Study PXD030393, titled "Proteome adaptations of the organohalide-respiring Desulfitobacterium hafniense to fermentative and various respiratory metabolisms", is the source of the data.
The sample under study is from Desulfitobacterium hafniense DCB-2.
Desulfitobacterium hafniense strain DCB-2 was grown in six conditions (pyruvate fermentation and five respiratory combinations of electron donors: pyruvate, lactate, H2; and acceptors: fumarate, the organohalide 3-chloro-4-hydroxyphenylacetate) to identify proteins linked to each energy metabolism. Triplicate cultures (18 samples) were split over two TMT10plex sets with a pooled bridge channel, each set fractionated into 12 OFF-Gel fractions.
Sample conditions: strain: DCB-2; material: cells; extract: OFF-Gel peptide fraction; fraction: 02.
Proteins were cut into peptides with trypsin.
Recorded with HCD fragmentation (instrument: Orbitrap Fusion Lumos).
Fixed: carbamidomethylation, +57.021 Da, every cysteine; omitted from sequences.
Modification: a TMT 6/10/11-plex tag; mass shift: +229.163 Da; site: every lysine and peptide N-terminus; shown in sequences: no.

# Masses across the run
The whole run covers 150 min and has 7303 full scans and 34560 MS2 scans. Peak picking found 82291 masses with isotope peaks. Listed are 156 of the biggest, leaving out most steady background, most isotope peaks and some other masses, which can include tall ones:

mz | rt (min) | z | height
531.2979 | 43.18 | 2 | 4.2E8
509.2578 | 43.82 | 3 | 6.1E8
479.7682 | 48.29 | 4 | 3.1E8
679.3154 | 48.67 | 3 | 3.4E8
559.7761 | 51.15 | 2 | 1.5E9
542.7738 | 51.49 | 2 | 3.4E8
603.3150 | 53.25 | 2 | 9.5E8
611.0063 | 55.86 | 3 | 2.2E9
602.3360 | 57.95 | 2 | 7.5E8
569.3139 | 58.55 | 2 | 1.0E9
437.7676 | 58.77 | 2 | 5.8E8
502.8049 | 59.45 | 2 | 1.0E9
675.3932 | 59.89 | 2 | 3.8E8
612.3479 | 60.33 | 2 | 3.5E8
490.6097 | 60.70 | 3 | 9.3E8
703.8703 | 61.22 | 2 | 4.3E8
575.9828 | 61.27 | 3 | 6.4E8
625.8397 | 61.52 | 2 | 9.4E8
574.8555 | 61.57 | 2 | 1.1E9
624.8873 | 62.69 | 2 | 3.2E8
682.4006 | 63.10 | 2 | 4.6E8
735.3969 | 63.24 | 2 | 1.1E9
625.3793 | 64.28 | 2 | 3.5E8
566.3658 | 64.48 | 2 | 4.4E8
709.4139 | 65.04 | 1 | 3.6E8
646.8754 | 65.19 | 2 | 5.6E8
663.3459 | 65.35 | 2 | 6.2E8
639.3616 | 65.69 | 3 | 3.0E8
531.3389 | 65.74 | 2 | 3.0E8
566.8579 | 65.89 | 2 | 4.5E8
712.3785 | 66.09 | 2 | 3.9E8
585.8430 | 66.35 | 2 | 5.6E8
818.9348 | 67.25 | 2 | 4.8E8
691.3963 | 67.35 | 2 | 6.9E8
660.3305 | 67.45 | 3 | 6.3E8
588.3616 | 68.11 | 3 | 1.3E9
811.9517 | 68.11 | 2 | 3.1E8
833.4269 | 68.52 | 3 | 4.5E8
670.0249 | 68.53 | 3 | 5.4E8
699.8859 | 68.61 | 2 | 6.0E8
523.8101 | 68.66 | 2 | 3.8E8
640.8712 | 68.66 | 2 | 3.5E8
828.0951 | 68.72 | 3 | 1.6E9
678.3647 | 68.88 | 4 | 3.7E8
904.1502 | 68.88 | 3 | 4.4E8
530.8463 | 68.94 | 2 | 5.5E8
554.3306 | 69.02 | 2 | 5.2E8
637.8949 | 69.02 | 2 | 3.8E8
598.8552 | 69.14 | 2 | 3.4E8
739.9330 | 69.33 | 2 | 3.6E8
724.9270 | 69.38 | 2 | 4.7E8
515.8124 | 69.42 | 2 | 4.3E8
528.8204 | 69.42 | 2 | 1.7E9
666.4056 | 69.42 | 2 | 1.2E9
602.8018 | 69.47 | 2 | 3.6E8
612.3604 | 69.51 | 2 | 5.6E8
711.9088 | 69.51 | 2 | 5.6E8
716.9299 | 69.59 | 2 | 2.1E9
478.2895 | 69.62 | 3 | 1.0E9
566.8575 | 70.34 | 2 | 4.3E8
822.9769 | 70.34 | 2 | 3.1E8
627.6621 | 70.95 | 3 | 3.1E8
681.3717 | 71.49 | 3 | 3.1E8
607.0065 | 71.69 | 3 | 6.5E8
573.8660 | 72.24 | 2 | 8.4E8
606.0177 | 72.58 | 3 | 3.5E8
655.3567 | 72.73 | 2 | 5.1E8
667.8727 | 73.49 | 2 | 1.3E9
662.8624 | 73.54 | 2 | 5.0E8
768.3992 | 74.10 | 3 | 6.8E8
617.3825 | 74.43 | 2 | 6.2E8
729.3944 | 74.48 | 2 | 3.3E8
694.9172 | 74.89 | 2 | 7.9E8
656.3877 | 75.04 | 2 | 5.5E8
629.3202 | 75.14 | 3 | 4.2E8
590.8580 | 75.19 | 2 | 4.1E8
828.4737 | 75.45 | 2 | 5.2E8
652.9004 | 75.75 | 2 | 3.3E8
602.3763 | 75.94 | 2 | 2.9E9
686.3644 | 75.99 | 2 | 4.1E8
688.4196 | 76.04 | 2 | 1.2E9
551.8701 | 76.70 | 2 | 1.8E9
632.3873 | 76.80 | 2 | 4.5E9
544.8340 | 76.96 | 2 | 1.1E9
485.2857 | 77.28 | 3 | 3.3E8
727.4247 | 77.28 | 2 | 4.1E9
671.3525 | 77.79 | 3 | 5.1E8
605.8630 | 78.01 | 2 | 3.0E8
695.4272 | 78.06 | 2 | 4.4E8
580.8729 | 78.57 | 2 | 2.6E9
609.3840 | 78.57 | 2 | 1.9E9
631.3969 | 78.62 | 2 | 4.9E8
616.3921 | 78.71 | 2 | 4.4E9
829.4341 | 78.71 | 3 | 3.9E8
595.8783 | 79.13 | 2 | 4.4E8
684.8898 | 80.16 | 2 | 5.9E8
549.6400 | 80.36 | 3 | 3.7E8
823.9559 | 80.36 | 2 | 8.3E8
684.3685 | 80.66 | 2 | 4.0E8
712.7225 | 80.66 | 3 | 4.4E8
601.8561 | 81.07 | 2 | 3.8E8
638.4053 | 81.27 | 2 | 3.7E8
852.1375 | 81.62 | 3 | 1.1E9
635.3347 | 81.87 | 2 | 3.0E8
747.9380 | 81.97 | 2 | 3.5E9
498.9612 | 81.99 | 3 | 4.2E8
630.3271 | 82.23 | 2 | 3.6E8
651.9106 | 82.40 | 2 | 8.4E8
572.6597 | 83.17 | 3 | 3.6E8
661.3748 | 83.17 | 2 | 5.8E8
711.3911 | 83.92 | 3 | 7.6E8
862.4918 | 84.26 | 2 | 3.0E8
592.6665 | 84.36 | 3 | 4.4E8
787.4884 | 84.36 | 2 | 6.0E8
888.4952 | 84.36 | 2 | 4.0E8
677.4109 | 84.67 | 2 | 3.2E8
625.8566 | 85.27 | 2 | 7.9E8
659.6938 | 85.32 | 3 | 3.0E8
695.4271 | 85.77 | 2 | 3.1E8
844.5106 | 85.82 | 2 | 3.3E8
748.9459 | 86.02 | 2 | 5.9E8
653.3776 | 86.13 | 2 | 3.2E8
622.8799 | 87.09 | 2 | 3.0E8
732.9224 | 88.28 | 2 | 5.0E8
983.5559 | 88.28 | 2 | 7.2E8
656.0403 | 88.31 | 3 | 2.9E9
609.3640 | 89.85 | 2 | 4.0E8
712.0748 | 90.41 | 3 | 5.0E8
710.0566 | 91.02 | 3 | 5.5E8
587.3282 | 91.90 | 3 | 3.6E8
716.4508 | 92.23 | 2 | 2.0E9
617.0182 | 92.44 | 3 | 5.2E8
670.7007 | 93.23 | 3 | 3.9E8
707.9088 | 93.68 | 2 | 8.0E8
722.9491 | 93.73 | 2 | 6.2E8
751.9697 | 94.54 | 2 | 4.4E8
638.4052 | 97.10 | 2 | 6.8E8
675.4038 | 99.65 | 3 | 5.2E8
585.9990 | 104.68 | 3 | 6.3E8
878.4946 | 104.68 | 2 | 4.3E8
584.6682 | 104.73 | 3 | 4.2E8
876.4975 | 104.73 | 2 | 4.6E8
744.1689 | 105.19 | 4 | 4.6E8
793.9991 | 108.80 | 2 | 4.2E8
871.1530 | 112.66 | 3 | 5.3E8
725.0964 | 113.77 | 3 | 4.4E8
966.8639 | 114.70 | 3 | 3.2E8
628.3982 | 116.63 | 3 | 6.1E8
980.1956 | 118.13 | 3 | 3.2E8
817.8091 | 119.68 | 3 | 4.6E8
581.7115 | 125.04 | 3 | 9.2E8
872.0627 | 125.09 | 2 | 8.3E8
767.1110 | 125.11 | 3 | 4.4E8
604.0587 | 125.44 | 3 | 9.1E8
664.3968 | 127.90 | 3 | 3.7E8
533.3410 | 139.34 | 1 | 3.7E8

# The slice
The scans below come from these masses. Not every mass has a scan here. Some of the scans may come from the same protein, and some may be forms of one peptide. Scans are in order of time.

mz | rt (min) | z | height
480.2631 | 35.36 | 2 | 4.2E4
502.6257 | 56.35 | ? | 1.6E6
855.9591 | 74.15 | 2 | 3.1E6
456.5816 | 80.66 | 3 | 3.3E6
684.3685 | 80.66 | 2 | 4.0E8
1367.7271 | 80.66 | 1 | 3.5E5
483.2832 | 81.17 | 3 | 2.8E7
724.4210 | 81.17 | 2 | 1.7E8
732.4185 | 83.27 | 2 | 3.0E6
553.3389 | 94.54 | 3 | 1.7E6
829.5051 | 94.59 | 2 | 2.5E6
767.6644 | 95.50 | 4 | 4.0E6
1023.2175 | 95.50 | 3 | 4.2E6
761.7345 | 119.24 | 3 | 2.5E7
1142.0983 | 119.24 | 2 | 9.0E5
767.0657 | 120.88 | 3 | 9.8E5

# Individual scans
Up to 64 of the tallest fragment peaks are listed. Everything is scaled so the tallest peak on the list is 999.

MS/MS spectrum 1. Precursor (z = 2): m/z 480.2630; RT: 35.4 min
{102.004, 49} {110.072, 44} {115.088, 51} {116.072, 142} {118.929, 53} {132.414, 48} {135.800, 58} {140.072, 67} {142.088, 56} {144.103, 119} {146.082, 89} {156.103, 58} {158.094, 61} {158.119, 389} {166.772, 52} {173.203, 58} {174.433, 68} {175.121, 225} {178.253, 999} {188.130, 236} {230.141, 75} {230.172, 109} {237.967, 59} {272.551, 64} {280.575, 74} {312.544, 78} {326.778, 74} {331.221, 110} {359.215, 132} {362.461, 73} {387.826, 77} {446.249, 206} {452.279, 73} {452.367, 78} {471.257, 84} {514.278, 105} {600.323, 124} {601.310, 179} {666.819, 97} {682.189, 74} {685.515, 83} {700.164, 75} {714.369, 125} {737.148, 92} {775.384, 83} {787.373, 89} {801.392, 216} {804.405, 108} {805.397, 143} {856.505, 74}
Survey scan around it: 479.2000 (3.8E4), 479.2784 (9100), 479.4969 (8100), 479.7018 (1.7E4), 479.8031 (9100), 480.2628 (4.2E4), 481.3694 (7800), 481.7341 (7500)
Top hit: ESPGNAR
P(correct): 95%
Source protein: Putative K(+)-stimulated pyrophosphate-energized sodium pump (hppA, B8FXV7)
Peak labels: 158.094 -> y1-NH3, 175.121 -> y1, 230.172 -> whole tag, 331.221 -> a1, 359.215 -> b1, 446.249 -> b2, 471.257 -> parent-H2O²⁺, 514.278 -> y5, 600.323 -> b4, 601.310 -> y6, 714.369 -> b5

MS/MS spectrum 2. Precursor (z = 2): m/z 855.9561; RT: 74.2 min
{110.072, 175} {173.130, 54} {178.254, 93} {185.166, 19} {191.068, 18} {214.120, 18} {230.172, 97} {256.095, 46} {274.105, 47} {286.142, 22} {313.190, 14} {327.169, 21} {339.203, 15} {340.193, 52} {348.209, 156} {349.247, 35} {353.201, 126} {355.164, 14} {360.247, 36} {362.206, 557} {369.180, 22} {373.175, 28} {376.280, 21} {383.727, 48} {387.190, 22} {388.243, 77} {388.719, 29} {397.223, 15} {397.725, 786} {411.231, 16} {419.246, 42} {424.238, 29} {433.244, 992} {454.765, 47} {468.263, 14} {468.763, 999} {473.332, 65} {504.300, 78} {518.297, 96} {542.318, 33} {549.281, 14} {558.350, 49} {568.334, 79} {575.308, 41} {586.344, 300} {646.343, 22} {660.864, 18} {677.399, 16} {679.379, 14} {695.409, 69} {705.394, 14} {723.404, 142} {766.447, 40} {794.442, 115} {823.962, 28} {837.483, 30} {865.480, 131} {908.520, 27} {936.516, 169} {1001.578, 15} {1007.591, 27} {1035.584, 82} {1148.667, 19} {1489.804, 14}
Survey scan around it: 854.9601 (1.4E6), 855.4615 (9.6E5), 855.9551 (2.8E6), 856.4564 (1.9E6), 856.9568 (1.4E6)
Top hit: GTPTHAAAVIGDTVGD
P(correct): 99%
Source protein: Putative K(+)-stimulated pyrophosphate-energized sodium pump (hppA, B8FXV7)
Peak labels: 110.072 -> immonium H, 191.068 -> y2, 214.120 -> int. AAA, 230.172 -> whole tag, 256.095 -> int. GDT-H2O, 274.105 -> int. GDT, 286.142 -> int. IGD, 313.190 -> int. AAAV, 360.247 -> a2, 373.175 -> y4-H2O, 387.190 -> int. IGDT, 388.243 -> b2, 468.763 -> b8²⁺, 518.297 -> b9²⁺, 549.281 -> int. PTHAAA, 558.350 -> a4, 568.334 -> b4-H2O, 586.344 -> b4, 660.864 -> b12²⁺, 695.409 -> a5, 705.394 -> b5-H2O, 723.404 -> b5, 766.447 -> a6, 794.442 -> b6, 837.483 -> a7, 865.480 -> b7, 908.520 -> a8, 936.516 -> b8, 1007.591 -> a9, 1035.584 -> b9, 1148.667 -> b10

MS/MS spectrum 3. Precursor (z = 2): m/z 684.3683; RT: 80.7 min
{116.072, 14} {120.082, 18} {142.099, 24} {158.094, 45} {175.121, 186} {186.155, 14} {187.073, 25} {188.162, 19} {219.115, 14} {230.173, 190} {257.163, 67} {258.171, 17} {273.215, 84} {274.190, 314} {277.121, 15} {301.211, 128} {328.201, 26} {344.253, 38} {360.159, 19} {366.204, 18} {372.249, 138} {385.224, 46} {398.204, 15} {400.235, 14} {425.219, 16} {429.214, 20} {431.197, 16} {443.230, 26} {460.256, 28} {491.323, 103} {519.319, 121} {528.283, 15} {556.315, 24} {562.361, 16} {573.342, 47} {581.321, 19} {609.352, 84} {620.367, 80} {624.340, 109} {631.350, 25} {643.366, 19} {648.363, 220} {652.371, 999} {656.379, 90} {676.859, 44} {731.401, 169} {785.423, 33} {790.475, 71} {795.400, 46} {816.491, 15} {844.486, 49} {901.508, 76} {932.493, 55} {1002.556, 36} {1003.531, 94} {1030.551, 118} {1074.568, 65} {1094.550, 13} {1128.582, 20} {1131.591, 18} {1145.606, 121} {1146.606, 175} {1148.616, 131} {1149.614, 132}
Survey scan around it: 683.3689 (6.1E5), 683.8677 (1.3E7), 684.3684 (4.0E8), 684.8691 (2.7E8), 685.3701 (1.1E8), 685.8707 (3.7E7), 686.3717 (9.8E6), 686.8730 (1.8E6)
Top hit: AAFEM[+15.9949]IGEVR
P(correct): 99%
Source protein: Putative K(+)-stimulated pyrophosphate-energized sodium pump (hppA, B8FXV7)
Peak labels: 120.082 -> immonium F, 158.094 -> y1-NH3, 175.121 -> y1, 230.173 -> whole tag, 257.163 -> y2-NH3, 273.215 -> a1, 274.190 -> y2, 301.211 -> b1, 344.253 -> a2, 372.249 -> b2, 385.224 -> y3-H2O, 425.219 -> y7²⁺, 443.230 -> y4-NH3, 460.256 -> y4, 491.323 -> a3, 519.319 -> b3, 556.315 -> y5-NH3, 573.342 -> y5, 620.367 -> a4, 648.363 -> b4, 652.371 -> parent-CH4SO²⁺, 656.379 -> y6-CH4SO, 731.401 -> b5-CH4SO, 785.423 -> y7-CH4SO, 795.400 -> b5, 844.486 -> b6-CH4SO, 901.508 -> b7-CH4SO, 932.493 -> y8-CH4SO, 1003.531 -> y9-CH4SO, 1030.551 -> b8-CH4SO, 1094.550 -> b8

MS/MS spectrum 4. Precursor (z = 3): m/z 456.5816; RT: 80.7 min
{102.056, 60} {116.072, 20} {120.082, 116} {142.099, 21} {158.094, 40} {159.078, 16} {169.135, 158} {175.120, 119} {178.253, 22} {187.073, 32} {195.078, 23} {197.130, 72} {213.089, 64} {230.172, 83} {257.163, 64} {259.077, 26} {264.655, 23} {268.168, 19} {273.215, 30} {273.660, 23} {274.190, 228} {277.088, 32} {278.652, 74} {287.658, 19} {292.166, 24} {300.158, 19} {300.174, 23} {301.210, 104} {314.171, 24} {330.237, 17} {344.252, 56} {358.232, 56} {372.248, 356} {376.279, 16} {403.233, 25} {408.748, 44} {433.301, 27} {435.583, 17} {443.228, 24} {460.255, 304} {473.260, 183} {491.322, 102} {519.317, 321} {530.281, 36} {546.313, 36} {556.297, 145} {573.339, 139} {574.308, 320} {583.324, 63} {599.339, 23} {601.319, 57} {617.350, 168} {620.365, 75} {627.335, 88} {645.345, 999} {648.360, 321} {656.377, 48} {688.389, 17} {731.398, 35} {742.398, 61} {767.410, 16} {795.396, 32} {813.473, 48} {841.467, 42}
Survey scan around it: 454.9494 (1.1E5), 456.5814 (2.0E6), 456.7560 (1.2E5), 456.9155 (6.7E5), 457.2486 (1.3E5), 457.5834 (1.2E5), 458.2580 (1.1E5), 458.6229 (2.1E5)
Same neutral mass as scan 3, in a different charge state and at about the same time. The peaks in common include scan 3's b2, b3, b4, b5, y1, y2, y4 and y5.
Top hit: AAFEM[+15.9949]IGEVR
P(correct): 99%
Source protein: Putative K(+)-stimulated pyrophosphate-energized sodium pump (hppA, B8FXV7)
Peak labels: 102.056 -> immonium E, 120.082 -> immonium F, 158.094 -> y1-NH3, 159.078 -> int. GE-CO, 175.120 -> y1, 187.073 -> int. GE, 230.172 -> whole tag, 257.163 -> y2-NH3, 259.077 -> int. EM[+15.9949]-H2O, 273.215 -> a1, 274.190 -> y2, 277.088 -> int. EM[+15.9949], 300.158 -> int. IGE, 301.210 -> b1, 344.252 -> a2, 372.248 -> b2, 403.233 -> y3, 443.228 -> y4-NH3, 460.255 -> y4, 491.322 -> a3, 519.317 -> b3, 573.339 -> y5, 620.365 -> a4, 648.360 -> b4, 656.377 -> y6-CH4SO, 731.398 -> b5-CH4SO, 795.396 -> b5

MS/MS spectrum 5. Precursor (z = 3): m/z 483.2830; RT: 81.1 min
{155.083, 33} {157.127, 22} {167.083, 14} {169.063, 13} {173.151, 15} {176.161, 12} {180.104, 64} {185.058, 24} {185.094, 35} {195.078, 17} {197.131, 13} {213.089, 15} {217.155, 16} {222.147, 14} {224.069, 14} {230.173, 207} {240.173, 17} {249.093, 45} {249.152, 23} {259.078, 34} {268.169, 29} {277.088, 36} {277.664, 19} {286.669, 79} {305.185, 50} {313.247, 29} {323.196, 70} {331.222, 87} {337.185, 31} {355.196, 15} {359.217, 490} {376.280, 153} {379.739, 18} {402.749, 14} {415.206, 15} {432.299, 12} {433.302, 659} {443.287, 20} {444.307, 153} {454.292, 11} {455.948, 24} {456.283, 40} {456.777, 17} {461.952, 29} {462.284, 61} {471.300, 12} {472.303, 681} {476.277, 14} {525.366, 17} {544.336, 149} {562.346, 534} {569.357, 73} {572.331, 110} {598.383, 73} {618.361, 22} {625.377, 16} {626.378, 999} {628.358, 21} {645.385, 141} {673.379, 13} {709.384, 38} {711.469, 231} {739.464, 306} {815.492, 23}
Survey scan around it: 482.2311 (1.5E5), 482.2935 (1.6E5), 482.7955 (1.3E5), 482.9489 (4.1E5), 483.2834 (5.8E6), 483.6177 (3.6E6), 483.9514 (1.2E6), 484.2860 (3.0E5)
Top hit: EIPGLM[+15.9949]EGK
P(correct): 99%
Source protein: Putative K(+)-stimulated pyrophosphate-energized sodium pump (hppA, B8FXV7)
Peak labels: 155.083 -> int. PG, 217.155 -> y2²⁺, 230.173 -> whole tag, 249.093 -> int. M[+15.9949]E-CO, 259.078 -> int. M[+15.9949]E-H2O, 268.169 -> int. IPG, 277.088 -> int. M[+15.9949]E, 323.196 -> y4-CH4SO²⁺, 331.222 -> a1, 355.196 -> y4²⁺, 359.217 -> b1, 376.280 -> y1, 415.206 -> int. PGLM[+15.9949], 433.302 -> y2, 444.307 -> a2, 454.292 -> b2-H2O, 461.952 -> parent-CH4SO³⁺, 472.303 -> b2, 544.336 -> y3-H2O, 562.346 -> y3, 569.357 -> b3, 598.383 -> a4, 626.378 -> b4, 645.385 -> y4-CH4SO, 709.384 -> y4, 711.469 -> a5, 739.464 -> b5, 815.492 -> y6-CH4SO

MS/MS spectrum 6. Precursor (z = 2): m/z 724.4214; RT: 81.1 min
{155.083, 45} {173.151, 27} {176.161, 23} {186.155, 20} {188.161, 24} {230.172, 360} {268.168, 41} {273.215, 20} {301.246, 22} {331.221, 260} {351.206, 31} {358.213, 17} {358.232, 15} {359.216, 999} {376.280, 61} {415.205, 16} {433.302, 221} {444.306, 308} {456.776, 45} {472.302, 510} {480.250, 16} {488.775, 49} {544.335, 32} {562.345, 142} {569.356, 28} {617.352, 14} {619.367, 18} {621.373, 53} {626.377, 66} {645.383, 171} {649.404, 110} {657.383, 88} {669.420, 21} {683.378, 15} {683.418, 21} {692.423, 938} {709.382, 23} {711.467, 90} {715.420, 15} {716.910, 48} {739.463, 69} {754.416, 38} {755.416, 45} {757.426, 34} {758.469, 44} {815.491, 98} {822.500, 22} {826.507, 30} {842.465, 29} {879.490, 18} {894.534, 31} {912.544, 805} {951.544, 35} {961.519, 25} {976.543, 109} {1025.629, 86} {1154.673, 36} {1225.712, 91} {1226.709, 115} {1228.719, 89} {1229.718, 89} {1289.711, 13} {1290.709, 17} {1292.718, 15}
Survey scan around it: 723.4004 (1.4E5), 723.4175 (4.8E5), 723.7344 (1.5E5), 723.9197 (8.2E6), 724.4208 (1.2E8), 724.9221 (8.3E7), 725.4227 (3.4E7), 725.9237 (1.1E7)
Same neutral mass as scan 5, at another charge and at about the same time. Recurring here: scan 5's b2, b3, b4, b5, y1, y2, y3 and y4.
Top hit: EIPGLM[+15.9949]EGK
P(correct): 99%
Source protein: Putative K(+)-stimulated pyrophosphate-energized sodium pump (hppA, B8FXV7)
Peak labels: 155.083 -> int. PG, 230.172 -> whole tag, 268.168 -> int. IPG, 331.221 -> a1, 359.216 -> b1, 376.280 -> y1, 415.205 -> int. PGLM[+15.9949], 433.302 -> y2, 444.306 -> a2, 456.776 -> y7-CH4SO²⁺, 472.302 -> b2, 488.775 -> y7²⁺, 544.335 -> y3-H2O, 562.345 -> y3, 569.356 -> b3, 626.377 -> b4, 645.383 -> y4-CH4SO, 692.423 -> parent-CH4SO²⁺, 709.382 -> y4, 711.467 -> a5, 715.420 -> parent-H2O²⁺, 739.463 -> b5, 758.469 -> y5-CH4SO, 815.491 -> y6-CH4SO, 822.500 -> b6-CH4SO, 879.490 -> y6, 912.544 -> y7-CH4SO, 951.544 -> b7-CH4SO, 976.543 -> y7, 1025.629 -> y8-CH4SO

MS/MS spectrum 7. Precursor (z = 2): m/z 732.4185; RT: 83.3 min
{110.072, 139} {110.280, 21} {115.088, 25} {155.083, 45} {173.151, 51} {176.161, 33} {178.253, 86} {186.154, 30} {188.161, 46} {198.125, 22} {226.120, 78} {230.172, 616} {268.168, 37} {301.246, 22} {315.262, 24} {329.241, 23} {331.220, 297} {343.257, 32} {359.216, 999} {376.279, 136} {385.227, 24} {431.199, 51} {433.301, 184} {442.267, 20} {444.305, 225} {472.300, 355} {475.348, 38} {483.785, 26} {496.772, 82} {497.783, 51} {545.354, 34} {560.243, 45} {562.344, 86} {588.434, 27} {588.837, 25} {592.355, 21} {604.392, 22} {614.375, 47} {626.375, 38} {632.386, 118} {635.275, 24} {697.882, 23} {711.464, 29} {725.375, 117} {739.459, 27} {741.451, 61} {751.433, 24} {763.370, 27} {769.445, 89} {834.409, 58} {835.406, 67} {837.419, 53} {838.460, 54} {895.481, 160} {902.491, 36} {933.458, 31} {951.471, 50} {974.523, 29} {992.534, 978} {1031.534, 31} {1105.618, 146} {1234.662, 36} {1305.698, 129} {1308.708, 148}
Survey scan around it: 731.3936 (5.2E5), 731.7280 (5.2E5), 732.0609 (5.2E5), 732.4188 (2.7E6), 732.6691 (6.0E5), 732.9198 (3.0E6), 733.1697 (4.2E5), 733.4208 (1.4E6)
Against scan 6, this peptide measures about 15.99 Da heavier. Recurring here: scan 6's b1, b2, b4, b5, y1, y2 and y3. Shifted by that mass, divided by the ion's charge: scan 6's y4 to 725.375, y6 to 895.481, y7 to 992.534, y7²⁺ to 496.772.
Top hit: EIPGLM[+31.9898]EGK
P(correct): 90%
Source protein: Putative K(+)-stimulated pyrophosphate-energized sodium pump (hppA, B8FXV7)
Peak labels: 155.083 -> int. PG, 230.172 -> whole tag, 268.168 -> int. IPG, 331.220 -> a1, 359.216 -> b1, 376.279 -> y1, 431.199 -> int. PGLM[+31.9898], 433.301 -> y2, 444.305 -> a2, 472.300 -> b2, 496.772 -> y7²⁺, 560.243 -> int. PGLM[+31.9898]E, 562.344 -> y3, 626.375 -> b4, 711.464 -> a5, 725.375 -> y4, 739.459 -> b5, 838.460 -> y5, 895.481 -> y6, 902.491 -> b6, 974.523 -> y7-H2O, 992.534 -> y7, 1031.534 -> b7, 1105.618 -> y8

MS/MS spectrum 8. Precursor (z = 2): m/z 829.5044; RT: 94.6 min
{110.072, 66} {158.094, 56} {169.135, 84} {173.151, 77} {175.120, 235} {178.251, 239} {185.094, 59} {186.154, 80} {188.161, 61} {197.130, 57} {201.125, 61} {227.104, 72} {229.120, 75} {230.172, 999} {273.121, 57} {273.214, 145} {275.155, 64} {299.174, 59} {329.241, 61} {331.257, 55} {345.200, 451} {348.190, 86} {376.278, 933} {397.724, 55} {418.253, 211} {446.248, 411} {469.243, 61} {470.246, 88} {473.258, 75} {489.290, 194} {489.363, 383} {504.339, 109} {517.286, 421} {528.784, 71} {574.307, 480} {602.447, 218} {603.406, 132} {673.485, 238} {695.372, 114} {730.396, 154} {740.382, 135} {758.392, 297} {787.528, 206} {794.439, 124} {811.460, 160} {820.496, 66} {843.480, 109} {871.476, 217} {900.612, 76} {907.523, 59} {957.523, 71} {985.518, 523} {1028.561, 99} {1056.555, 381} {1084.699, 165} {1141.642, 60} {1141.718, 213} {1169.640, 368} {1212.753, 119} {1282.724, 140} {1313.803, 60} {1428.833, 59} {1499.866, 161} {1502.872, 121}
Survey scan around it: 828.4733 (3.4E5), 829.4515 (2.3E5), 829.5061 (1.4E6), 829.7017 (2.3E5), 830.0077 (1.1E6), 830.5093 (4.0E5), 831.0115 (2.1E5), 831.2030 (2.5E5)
Top hit: DTAGPSLNALIK
P(correct): 99%
Source protein: Putative K(+)-stimulated pyrophosphate-energized sodium pump (hppA, B8FXV7)
Peak labels: 185.094 -> int. PS, 201.125 -> int. SL, 230.172 -> whole tag, 299.174 -> int. LNA, 345.200 -> b1, 376.278 -> y1, 418.253 -> a2, 446.248 -> b2, 489.290 -> a3, 489.363 -> y2, 517.286 -> b3, 574.307 -> b4, 602.447 -> y3, 673.485 -> y4, 730.396 -> a6, 740.382 -> b6-H2O, 758.392 -> b6, 787.528 -> y5, 820.496 -> parent-H2O²⁺, 843.480 -> a7, 871.476 -> b7, 900.612 -> y6, 957.523 -> a8, 985.518 -> b8, 1028.561 -> a9, 1056.555 -> b9, 1084.699 -> y8, 1141.642 -> a10, 1141.718 -> y9, 1169.640 -> b10, 1212.753 -> y10, 1282.724 -> b11, 1313.803 -> y11

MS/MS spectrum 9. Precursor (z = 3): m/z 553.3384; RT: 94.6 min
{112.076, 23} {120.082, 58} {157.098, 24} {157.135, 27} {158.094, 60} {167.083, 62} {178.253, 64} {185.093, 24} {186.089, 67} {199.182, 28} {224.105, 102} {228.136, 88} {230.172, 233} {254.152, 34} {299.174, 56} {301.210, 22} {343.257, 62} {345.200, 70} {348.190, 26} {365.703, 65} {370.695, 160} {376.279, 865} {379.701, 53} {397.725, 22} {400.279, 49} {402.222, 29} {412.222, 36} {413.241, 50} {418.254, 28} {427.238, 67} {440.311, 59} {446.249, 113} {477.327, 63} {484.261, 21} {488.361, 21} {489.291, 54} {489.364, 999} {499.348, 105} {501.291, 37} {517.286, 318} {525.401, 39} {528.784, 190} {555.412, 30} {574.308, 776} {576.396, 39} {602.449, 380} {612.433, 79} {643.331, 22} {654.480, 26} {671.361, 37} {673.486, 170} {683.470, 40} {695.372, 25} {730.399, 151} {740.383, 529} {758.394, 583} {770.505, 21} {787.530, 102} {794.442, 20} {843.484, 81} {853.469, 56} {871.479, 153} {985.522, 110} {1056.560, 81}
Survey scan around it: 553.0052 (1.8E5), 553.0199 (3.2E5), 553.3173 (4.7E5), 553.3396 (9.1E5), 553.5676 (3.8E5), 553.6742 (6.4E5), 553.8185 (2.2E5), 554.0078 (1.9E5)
Same neutral mass as scan 8, in a different charge state and at about the same time. Shared peaks include scan 8's b7, b8, b9, y1, y2, y3, y4 and y5.
Top hit: DTAGPSLNALIK
P(correct): 99%
Source protein: Putative K(+)-stimulated pyrophosphate-energized sodium pump (hppA, B8FXV7)
Peak labels: 157.098 -> int. PS-CO, 158.094 -> int. NA-CO, 167.083 -> int. PS-H2O, 185.093 -> int. PS, 186.089 -> int. NA, 228.136 -> int. LN, 230.172 -> whole tag, 299.174 -> int. LNA, 345.200 -> b1, 376.279 -> y1, 412.222 -> int. PSLN, 418.254 -> a2, 446.249 -> b2, 489.291 -> a3, 489.364 -> y2, 517.286 -> b3, 574.308 -> b4, 602.449 -> y3, 671.361 -> b5, 673.486 -> y4, 730.399 -> a6, 740.383 -> b6-H2O, 758.394 -> b6, 770.505 -> y5-NH3, 787.530 -> y5, 843.484 -> a7, 853.469 -> b7-H2O, 871.479 -> b7, 985.522 -> b8, 1056.560 -> b9

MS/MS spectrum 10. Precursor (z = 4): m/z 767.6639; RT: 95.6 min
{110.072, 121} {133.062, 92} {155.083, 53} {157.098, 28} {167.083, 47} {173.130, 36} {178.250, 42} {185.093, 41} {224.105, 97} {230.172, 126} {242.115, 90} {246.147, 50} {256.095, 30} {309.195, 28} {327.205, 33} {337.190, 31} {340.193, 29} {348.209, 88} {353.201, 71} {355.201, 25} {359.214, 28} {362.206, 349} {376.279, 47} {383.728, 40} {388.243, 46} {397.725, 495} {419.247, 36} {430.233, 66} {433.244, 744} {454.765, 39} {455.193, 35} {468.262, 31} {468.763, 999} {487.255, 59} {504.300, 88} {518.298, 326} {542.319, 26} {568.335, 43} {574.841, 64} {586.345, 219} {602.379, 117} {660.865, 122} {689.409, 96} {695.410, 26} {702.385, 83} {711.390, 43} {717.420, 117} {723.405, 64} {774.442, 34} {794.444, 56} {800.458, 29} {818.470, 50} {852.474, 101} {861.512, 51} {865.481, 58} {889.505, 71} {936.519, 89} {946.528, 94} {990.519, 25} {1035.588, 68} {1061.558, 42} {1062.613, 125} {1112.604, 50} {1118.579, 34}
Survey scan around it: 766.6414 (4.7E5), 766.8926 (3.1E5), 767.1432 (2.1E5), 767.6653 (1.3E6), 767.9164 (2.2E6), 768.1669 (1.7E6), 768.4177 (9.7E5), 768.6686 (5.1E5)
Compared with scan 2, the neutral mass is about 1356.73 Da heavier. Recurring here: scan 2's b5, b6, b7, b8, b8²⁺, b9, b9²⁺ and b12²⁺.
Top hit: GTPTHAAAVIGDTVGDPFKDTAGPSLN
P(correct): 99%
Source protein: Putative K(+)-stimulated pyrophosphate-energized sodium pump (hppA, B8FXV7)
Peak labels: 110.072 -> immonium H, 133.062 -> y1, 155.083 -> int. GP, 157.098 -> int. VG, 167.083 -> int. PS-H2O, 185.093 -> int. PS, 224.105 -> int. GPS-H2O, 230.172 -> whole tag, 242.115 -> int. GPS, 246.147 -> y2, 353.201 -> b5-H2O²⁺, 355.201 -> int. GPSL, 362.206 -> b5²⁺, 388.243 -> b2, 397.725 -> b6²⁺, 430.233 -> y4, 433.244 -> b7²⁺, 468.763 -> b8²⁺, 487.255 -> y5, 518.298 -> b9²⁺, 568.335 -> b4-H2O, 574.841 -> b10²⁺, 586.345 -> b4, 660.865 -> b12²⁺, 695.410 -> a5, 702.385 -> b13-H2O²⁺, 711.390 -> b13²⁺, 717.420 -> int. DPFK, 723.405 -> b5, 794.444 -> b6, 818.470 -> int. PFKDT, 865.481 -> b7, 889.505 -> int. PFKDTA, 936.519 -> b8, 1035.588 -> b9

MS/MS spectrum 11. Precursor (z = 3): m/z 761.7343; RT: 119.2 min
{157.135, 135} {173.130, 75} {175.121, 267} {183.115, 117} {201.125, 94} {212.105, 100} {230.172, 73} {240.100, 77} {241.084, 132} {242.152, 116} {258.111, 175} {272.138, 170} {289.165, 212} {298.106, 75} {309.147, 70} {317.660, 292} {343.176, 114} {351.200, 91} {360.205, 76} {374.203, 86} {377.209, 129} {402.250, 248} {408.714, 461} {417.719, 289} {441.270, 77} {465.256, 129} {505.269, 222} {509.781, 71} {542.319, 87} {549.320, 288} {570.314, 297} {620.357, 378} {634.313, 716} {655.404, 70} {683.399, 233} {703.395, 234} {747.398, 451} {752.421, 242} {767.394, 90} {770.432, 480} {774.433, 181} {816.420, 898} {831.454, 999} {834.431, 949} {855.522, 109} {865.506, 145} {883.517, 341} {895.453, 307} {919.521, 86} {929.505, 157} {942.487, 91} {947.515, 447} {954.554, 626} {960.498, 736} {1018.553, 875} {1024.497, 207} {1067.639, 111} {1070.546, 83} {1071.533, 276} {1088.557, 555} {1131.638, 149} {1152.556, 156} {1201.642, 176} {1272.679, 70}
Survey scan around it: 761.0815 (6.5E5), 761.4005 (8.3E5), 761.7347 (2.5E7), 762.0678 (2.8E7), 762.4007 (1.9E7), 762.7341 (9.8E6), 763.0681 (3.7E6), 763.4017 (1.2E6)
Top hit: M[+15.9949]QEISLAIQEGAM[+15.9949]AFLNR
P(correct): 99%
Source protein: Putative K(+)-stimulated pyrophosphate-energized sodium pump (hppA, B8FXV7)
Peak labels: 173.130 -> int. IS-CO, 175.121 -> y1, 183.115 -> int. IS-H2O, 201.125 -> int. IS, 230.172 -> whole tag, 240.100 -> int. QE-H2O, 242.152 -> int. IQ, 258.111 -> int. QE, 272.138 -> y2-NH3, 289.165 -> y2, 377.209 -> b1, 402.250 -> y3, 441.270 -> b2-CH4SO, 505.269 -> b2, 549.320 -> y4, 570.314 -> b3-CH4SO, 620.357 -> y5, 634.313 -> b3, 683.399 -> b4-CH4SO, 703.395 -> y6-CH4SO, 747.398 -> b4, 767.394 -> y6, 770.432 -> b5-CH4SO, 774.433 -> y7-CH4SO, 816.420 -> b5-H2O, 831.454 -> y8-CH4SO, 834.431 -> b5, 883.517 -> b6-CH4SO, 895.453 -> y8, 919.521 -> a6, 929.505 -> b6-H2O, 947.515 -> b6, 954.554 -> b7-CH4SO, 960.498 -> y9-CH4SO, 1018.553 -> b7, 1024.497 -> y9, 1067.639 -> b8-CH4SO, 1088.557 -> y10-CH4SO, 1131.638 -> b8, 1152.556 -> y10, 1201.642 -> y11-CH4SO, 1272.679 -> y12-CH4SO

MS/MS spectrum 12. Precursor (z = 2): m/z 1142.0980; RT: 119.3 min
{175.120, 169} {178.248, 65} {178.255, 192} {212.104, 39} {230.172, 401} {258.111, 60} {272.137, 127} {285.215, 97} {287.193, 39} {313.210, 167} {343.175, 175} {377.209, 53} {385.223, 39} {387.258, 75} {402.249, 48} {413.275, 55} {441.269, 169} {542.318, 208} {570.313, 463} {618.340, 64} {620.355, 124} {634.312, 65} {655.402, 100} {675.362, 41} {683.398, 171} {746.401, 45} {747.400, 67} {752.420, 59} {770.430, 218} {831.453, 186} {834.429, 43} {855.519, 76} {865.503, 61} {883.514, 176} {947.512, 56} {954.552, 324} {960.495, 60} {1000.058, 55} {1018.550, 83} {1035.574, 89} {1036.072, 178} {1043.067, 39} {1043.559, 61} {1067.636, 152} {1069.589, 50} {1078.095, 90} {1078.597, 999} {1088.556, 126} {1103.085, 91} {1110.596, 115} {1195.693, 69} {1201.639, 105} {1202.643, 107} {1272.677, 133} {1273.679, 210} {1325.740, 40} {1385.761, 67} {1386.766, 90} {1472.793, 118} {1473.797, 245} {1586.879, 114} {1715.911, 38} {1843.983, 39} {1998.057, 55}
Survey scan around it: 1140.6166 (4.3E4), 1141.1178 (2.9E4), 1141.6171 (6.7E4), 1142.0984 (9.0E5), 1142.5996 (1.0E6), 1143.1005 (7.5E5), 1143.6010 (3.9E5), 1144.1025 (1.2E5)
The same neutral mass as scan 11, in a different charge state and at about the same time. Shared peaks include that scan's b3, b4, b5, b6, b7, y1, y3 and y5.
Top hit: M[+15.9949]QEISLAIQEGAM[+15.9949]AFLNR
P(correct): 90%
Source protein: Putative K(+)-stimulated pyrophosphate-energized sodium pump (hppA, B8FXV7)
Peak labels: 175.120 -> y1, 230.172 -> whole tag, 272.137 -> y2-NH3, 377.209 -> b1, 385.223 -> y3-NH3, 402.249 -> y3, 441.269 -> b2-CH4SO, 570.313 -> b3-CH4SO, 620.355 -> y5, 634.312 -> b3, 683.398 -> b4-CH4SO, 747.400 -> b4, 770.430 -> b5-CH4SO, 831.453 -> y8-CH4SO, 834.429 -> b5, 883.514 -> b6-CH4SO, 947.512 -> b6, 954.552 -> b7-CH4SO, 960.495 -> y9-CH4SO, 1018.550 -> b7, 1067.636 -> b8-CH4SO, 1088.556 -> y10-CH4SO, 1195.693 -> b9-CH4SO, 1201.639 -> y11-CH4SO, 1202.643 -> y11-CH4SO 13C, 1272.677 -> y12-CH4SO, 1385.761 -> y13-CH4SO, 1386.766 -> y13-CH4SO 13C, 1472.793 -> y14-CH4SO

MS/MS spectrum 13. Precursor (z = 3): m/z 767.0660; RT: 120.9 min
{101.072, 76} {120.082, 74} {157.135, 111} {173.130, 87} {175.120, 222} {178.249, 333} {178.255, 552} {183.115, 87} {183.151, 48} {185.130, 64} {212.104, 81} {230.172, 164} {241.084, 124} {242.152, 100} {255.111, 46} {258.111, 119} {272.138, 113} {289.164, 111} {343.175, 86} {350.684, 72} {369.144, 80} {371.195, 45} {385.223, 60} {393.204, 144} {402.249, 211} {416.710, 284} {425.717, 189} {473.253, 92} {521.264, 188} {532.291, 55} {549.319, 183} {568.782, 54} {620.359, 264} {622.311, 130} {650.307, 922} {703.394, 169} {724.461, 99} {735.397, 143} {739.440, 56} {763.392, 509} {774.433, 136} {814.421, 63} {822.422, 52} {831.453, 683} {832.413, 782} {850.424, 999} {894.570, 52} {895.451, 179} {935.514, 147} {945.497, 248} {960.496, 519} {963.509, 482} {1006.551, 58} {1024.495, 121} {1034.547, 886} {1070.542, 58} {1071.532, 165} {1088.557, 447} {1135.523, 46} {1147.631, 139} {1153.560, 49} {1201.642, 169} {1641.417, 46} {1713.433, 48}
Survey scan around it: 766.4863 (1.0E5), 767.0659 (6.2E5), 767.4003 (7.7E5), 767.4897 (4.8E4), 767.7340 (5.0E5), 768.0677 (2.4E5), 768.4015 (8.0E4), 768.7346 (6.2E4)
Against scan 12, the neutral mass is about 15.99 Da heavier. Recurring here: scan 12's y1, y3 and y5. Shifted by that mass: that scan's b1 to 393.204, b3 to 650.307, b4 to 763.392, b5 to 850.424, b6 to 963.509.
Top hit: M[+31.9898]QEISLAIQEGAM[+15.9949]AFLNR
P(correct): 90%
Source protein: Putative K(+)-stimulated pyrophosphate-energized sodium pump (hppA, B8FXV7)
Peak labels: 101.072 -> immonium Q, 120.082 -> immonium F, 157.135 -> int. LA-CO, 175.120 -> y1, 185.130 -> int. LA, 230.172 -> whole tag, 242.152 -> int. IQ, 258.111 -> int. QE, 272.138 -> y2-NH3, 289.164 -> y2, 371.195 -> int. QEI, 385.223 -> y3-NH3, 393.204 -> b1, 402.249 -> y3, 521.264 -> b2, 532.291 -> y4-NH3, 549.319 -> y4, 620.359 -> y5, 622.311 -> a3, 650.307 -> b3, 703.394 -> y6-CH4SO, 735.397 -> a4, 763.392 -> b4, 774.433 -> y7-CH4SO, 831.453 -> y8-CH4SO, 832.413 -> b5-H2O, 850.424 -> b5, 895.451 -> y8, 935.514 -> a6, 945.497 -> b6-H2O, 960.496 -> y9-CH4SO, 963.509 -> b6, 1006.551 -> a7, 1024.495 -> y9, 1034.547 -> b7, 1088.557 -> y10-CH4SO, 1135.523 -> y10-NH3, 1147.631 -> b8, 1201.642 -> y11-CH4SO

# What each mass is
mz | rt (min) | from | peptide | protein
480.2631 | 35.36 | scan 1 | ESPGNAR | hppA
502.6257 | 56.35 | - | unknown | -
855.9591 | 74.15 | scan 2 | GTPTHAAAVIGDTVGD | hppA
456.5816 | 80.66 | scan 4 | AAFEM[+15.9949]IGEVR | hppA
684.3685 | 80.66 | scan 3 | AAFEM[+15.9949]IGEVR | hppA
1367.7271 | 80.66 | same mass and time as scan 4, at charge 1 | AAFEM[+15.9949]IGEVR | hppA
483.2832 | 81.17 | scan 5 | EIPGLM[+15.9949]EGK | hppA
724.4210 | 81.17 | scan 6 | EIPGLM[+15.9949]EGK | hppA
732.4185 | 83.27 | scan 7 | EIPGLM[+31.9898]EGK | hppA
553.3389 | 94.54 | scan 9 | DTAGPSLNALIK | hppA
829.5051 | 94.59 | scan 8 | DTAGPSLNALIK | hppA
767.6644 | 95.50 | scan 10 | GTPTHAAAVIGDTVGDPFKDTAGPSLN | hppA
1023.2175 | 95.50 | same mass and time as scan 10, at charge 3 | GTPTHAAAVIGDTVGDPFKDTAGPSLN | hppA
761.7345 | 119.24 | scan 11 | M[+15.9949]QEISLAIQEGAM[+15.9949]AFLNR | hppA
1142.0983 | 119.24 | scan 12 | M[+15.9949]QEISLAIQEGAM[+15.9949]AFLNR | hppA
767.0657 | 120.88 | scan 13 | M[+31.9898]QEISLAIQEGAM[+15.9949]AFLNR | hppA

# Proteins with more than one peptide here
- Scans 1, 2, 3, 4, 5, 6, 7, 8, 9, 10, 11, 12 and 13: 7 peptides of Putative K(+)-stimulated pyrophosphate-energized sodium pump (hppA, B8FXV7). These scans cover residues 31-55, 521-530, 535-543 and 627-657 of its 671 residues.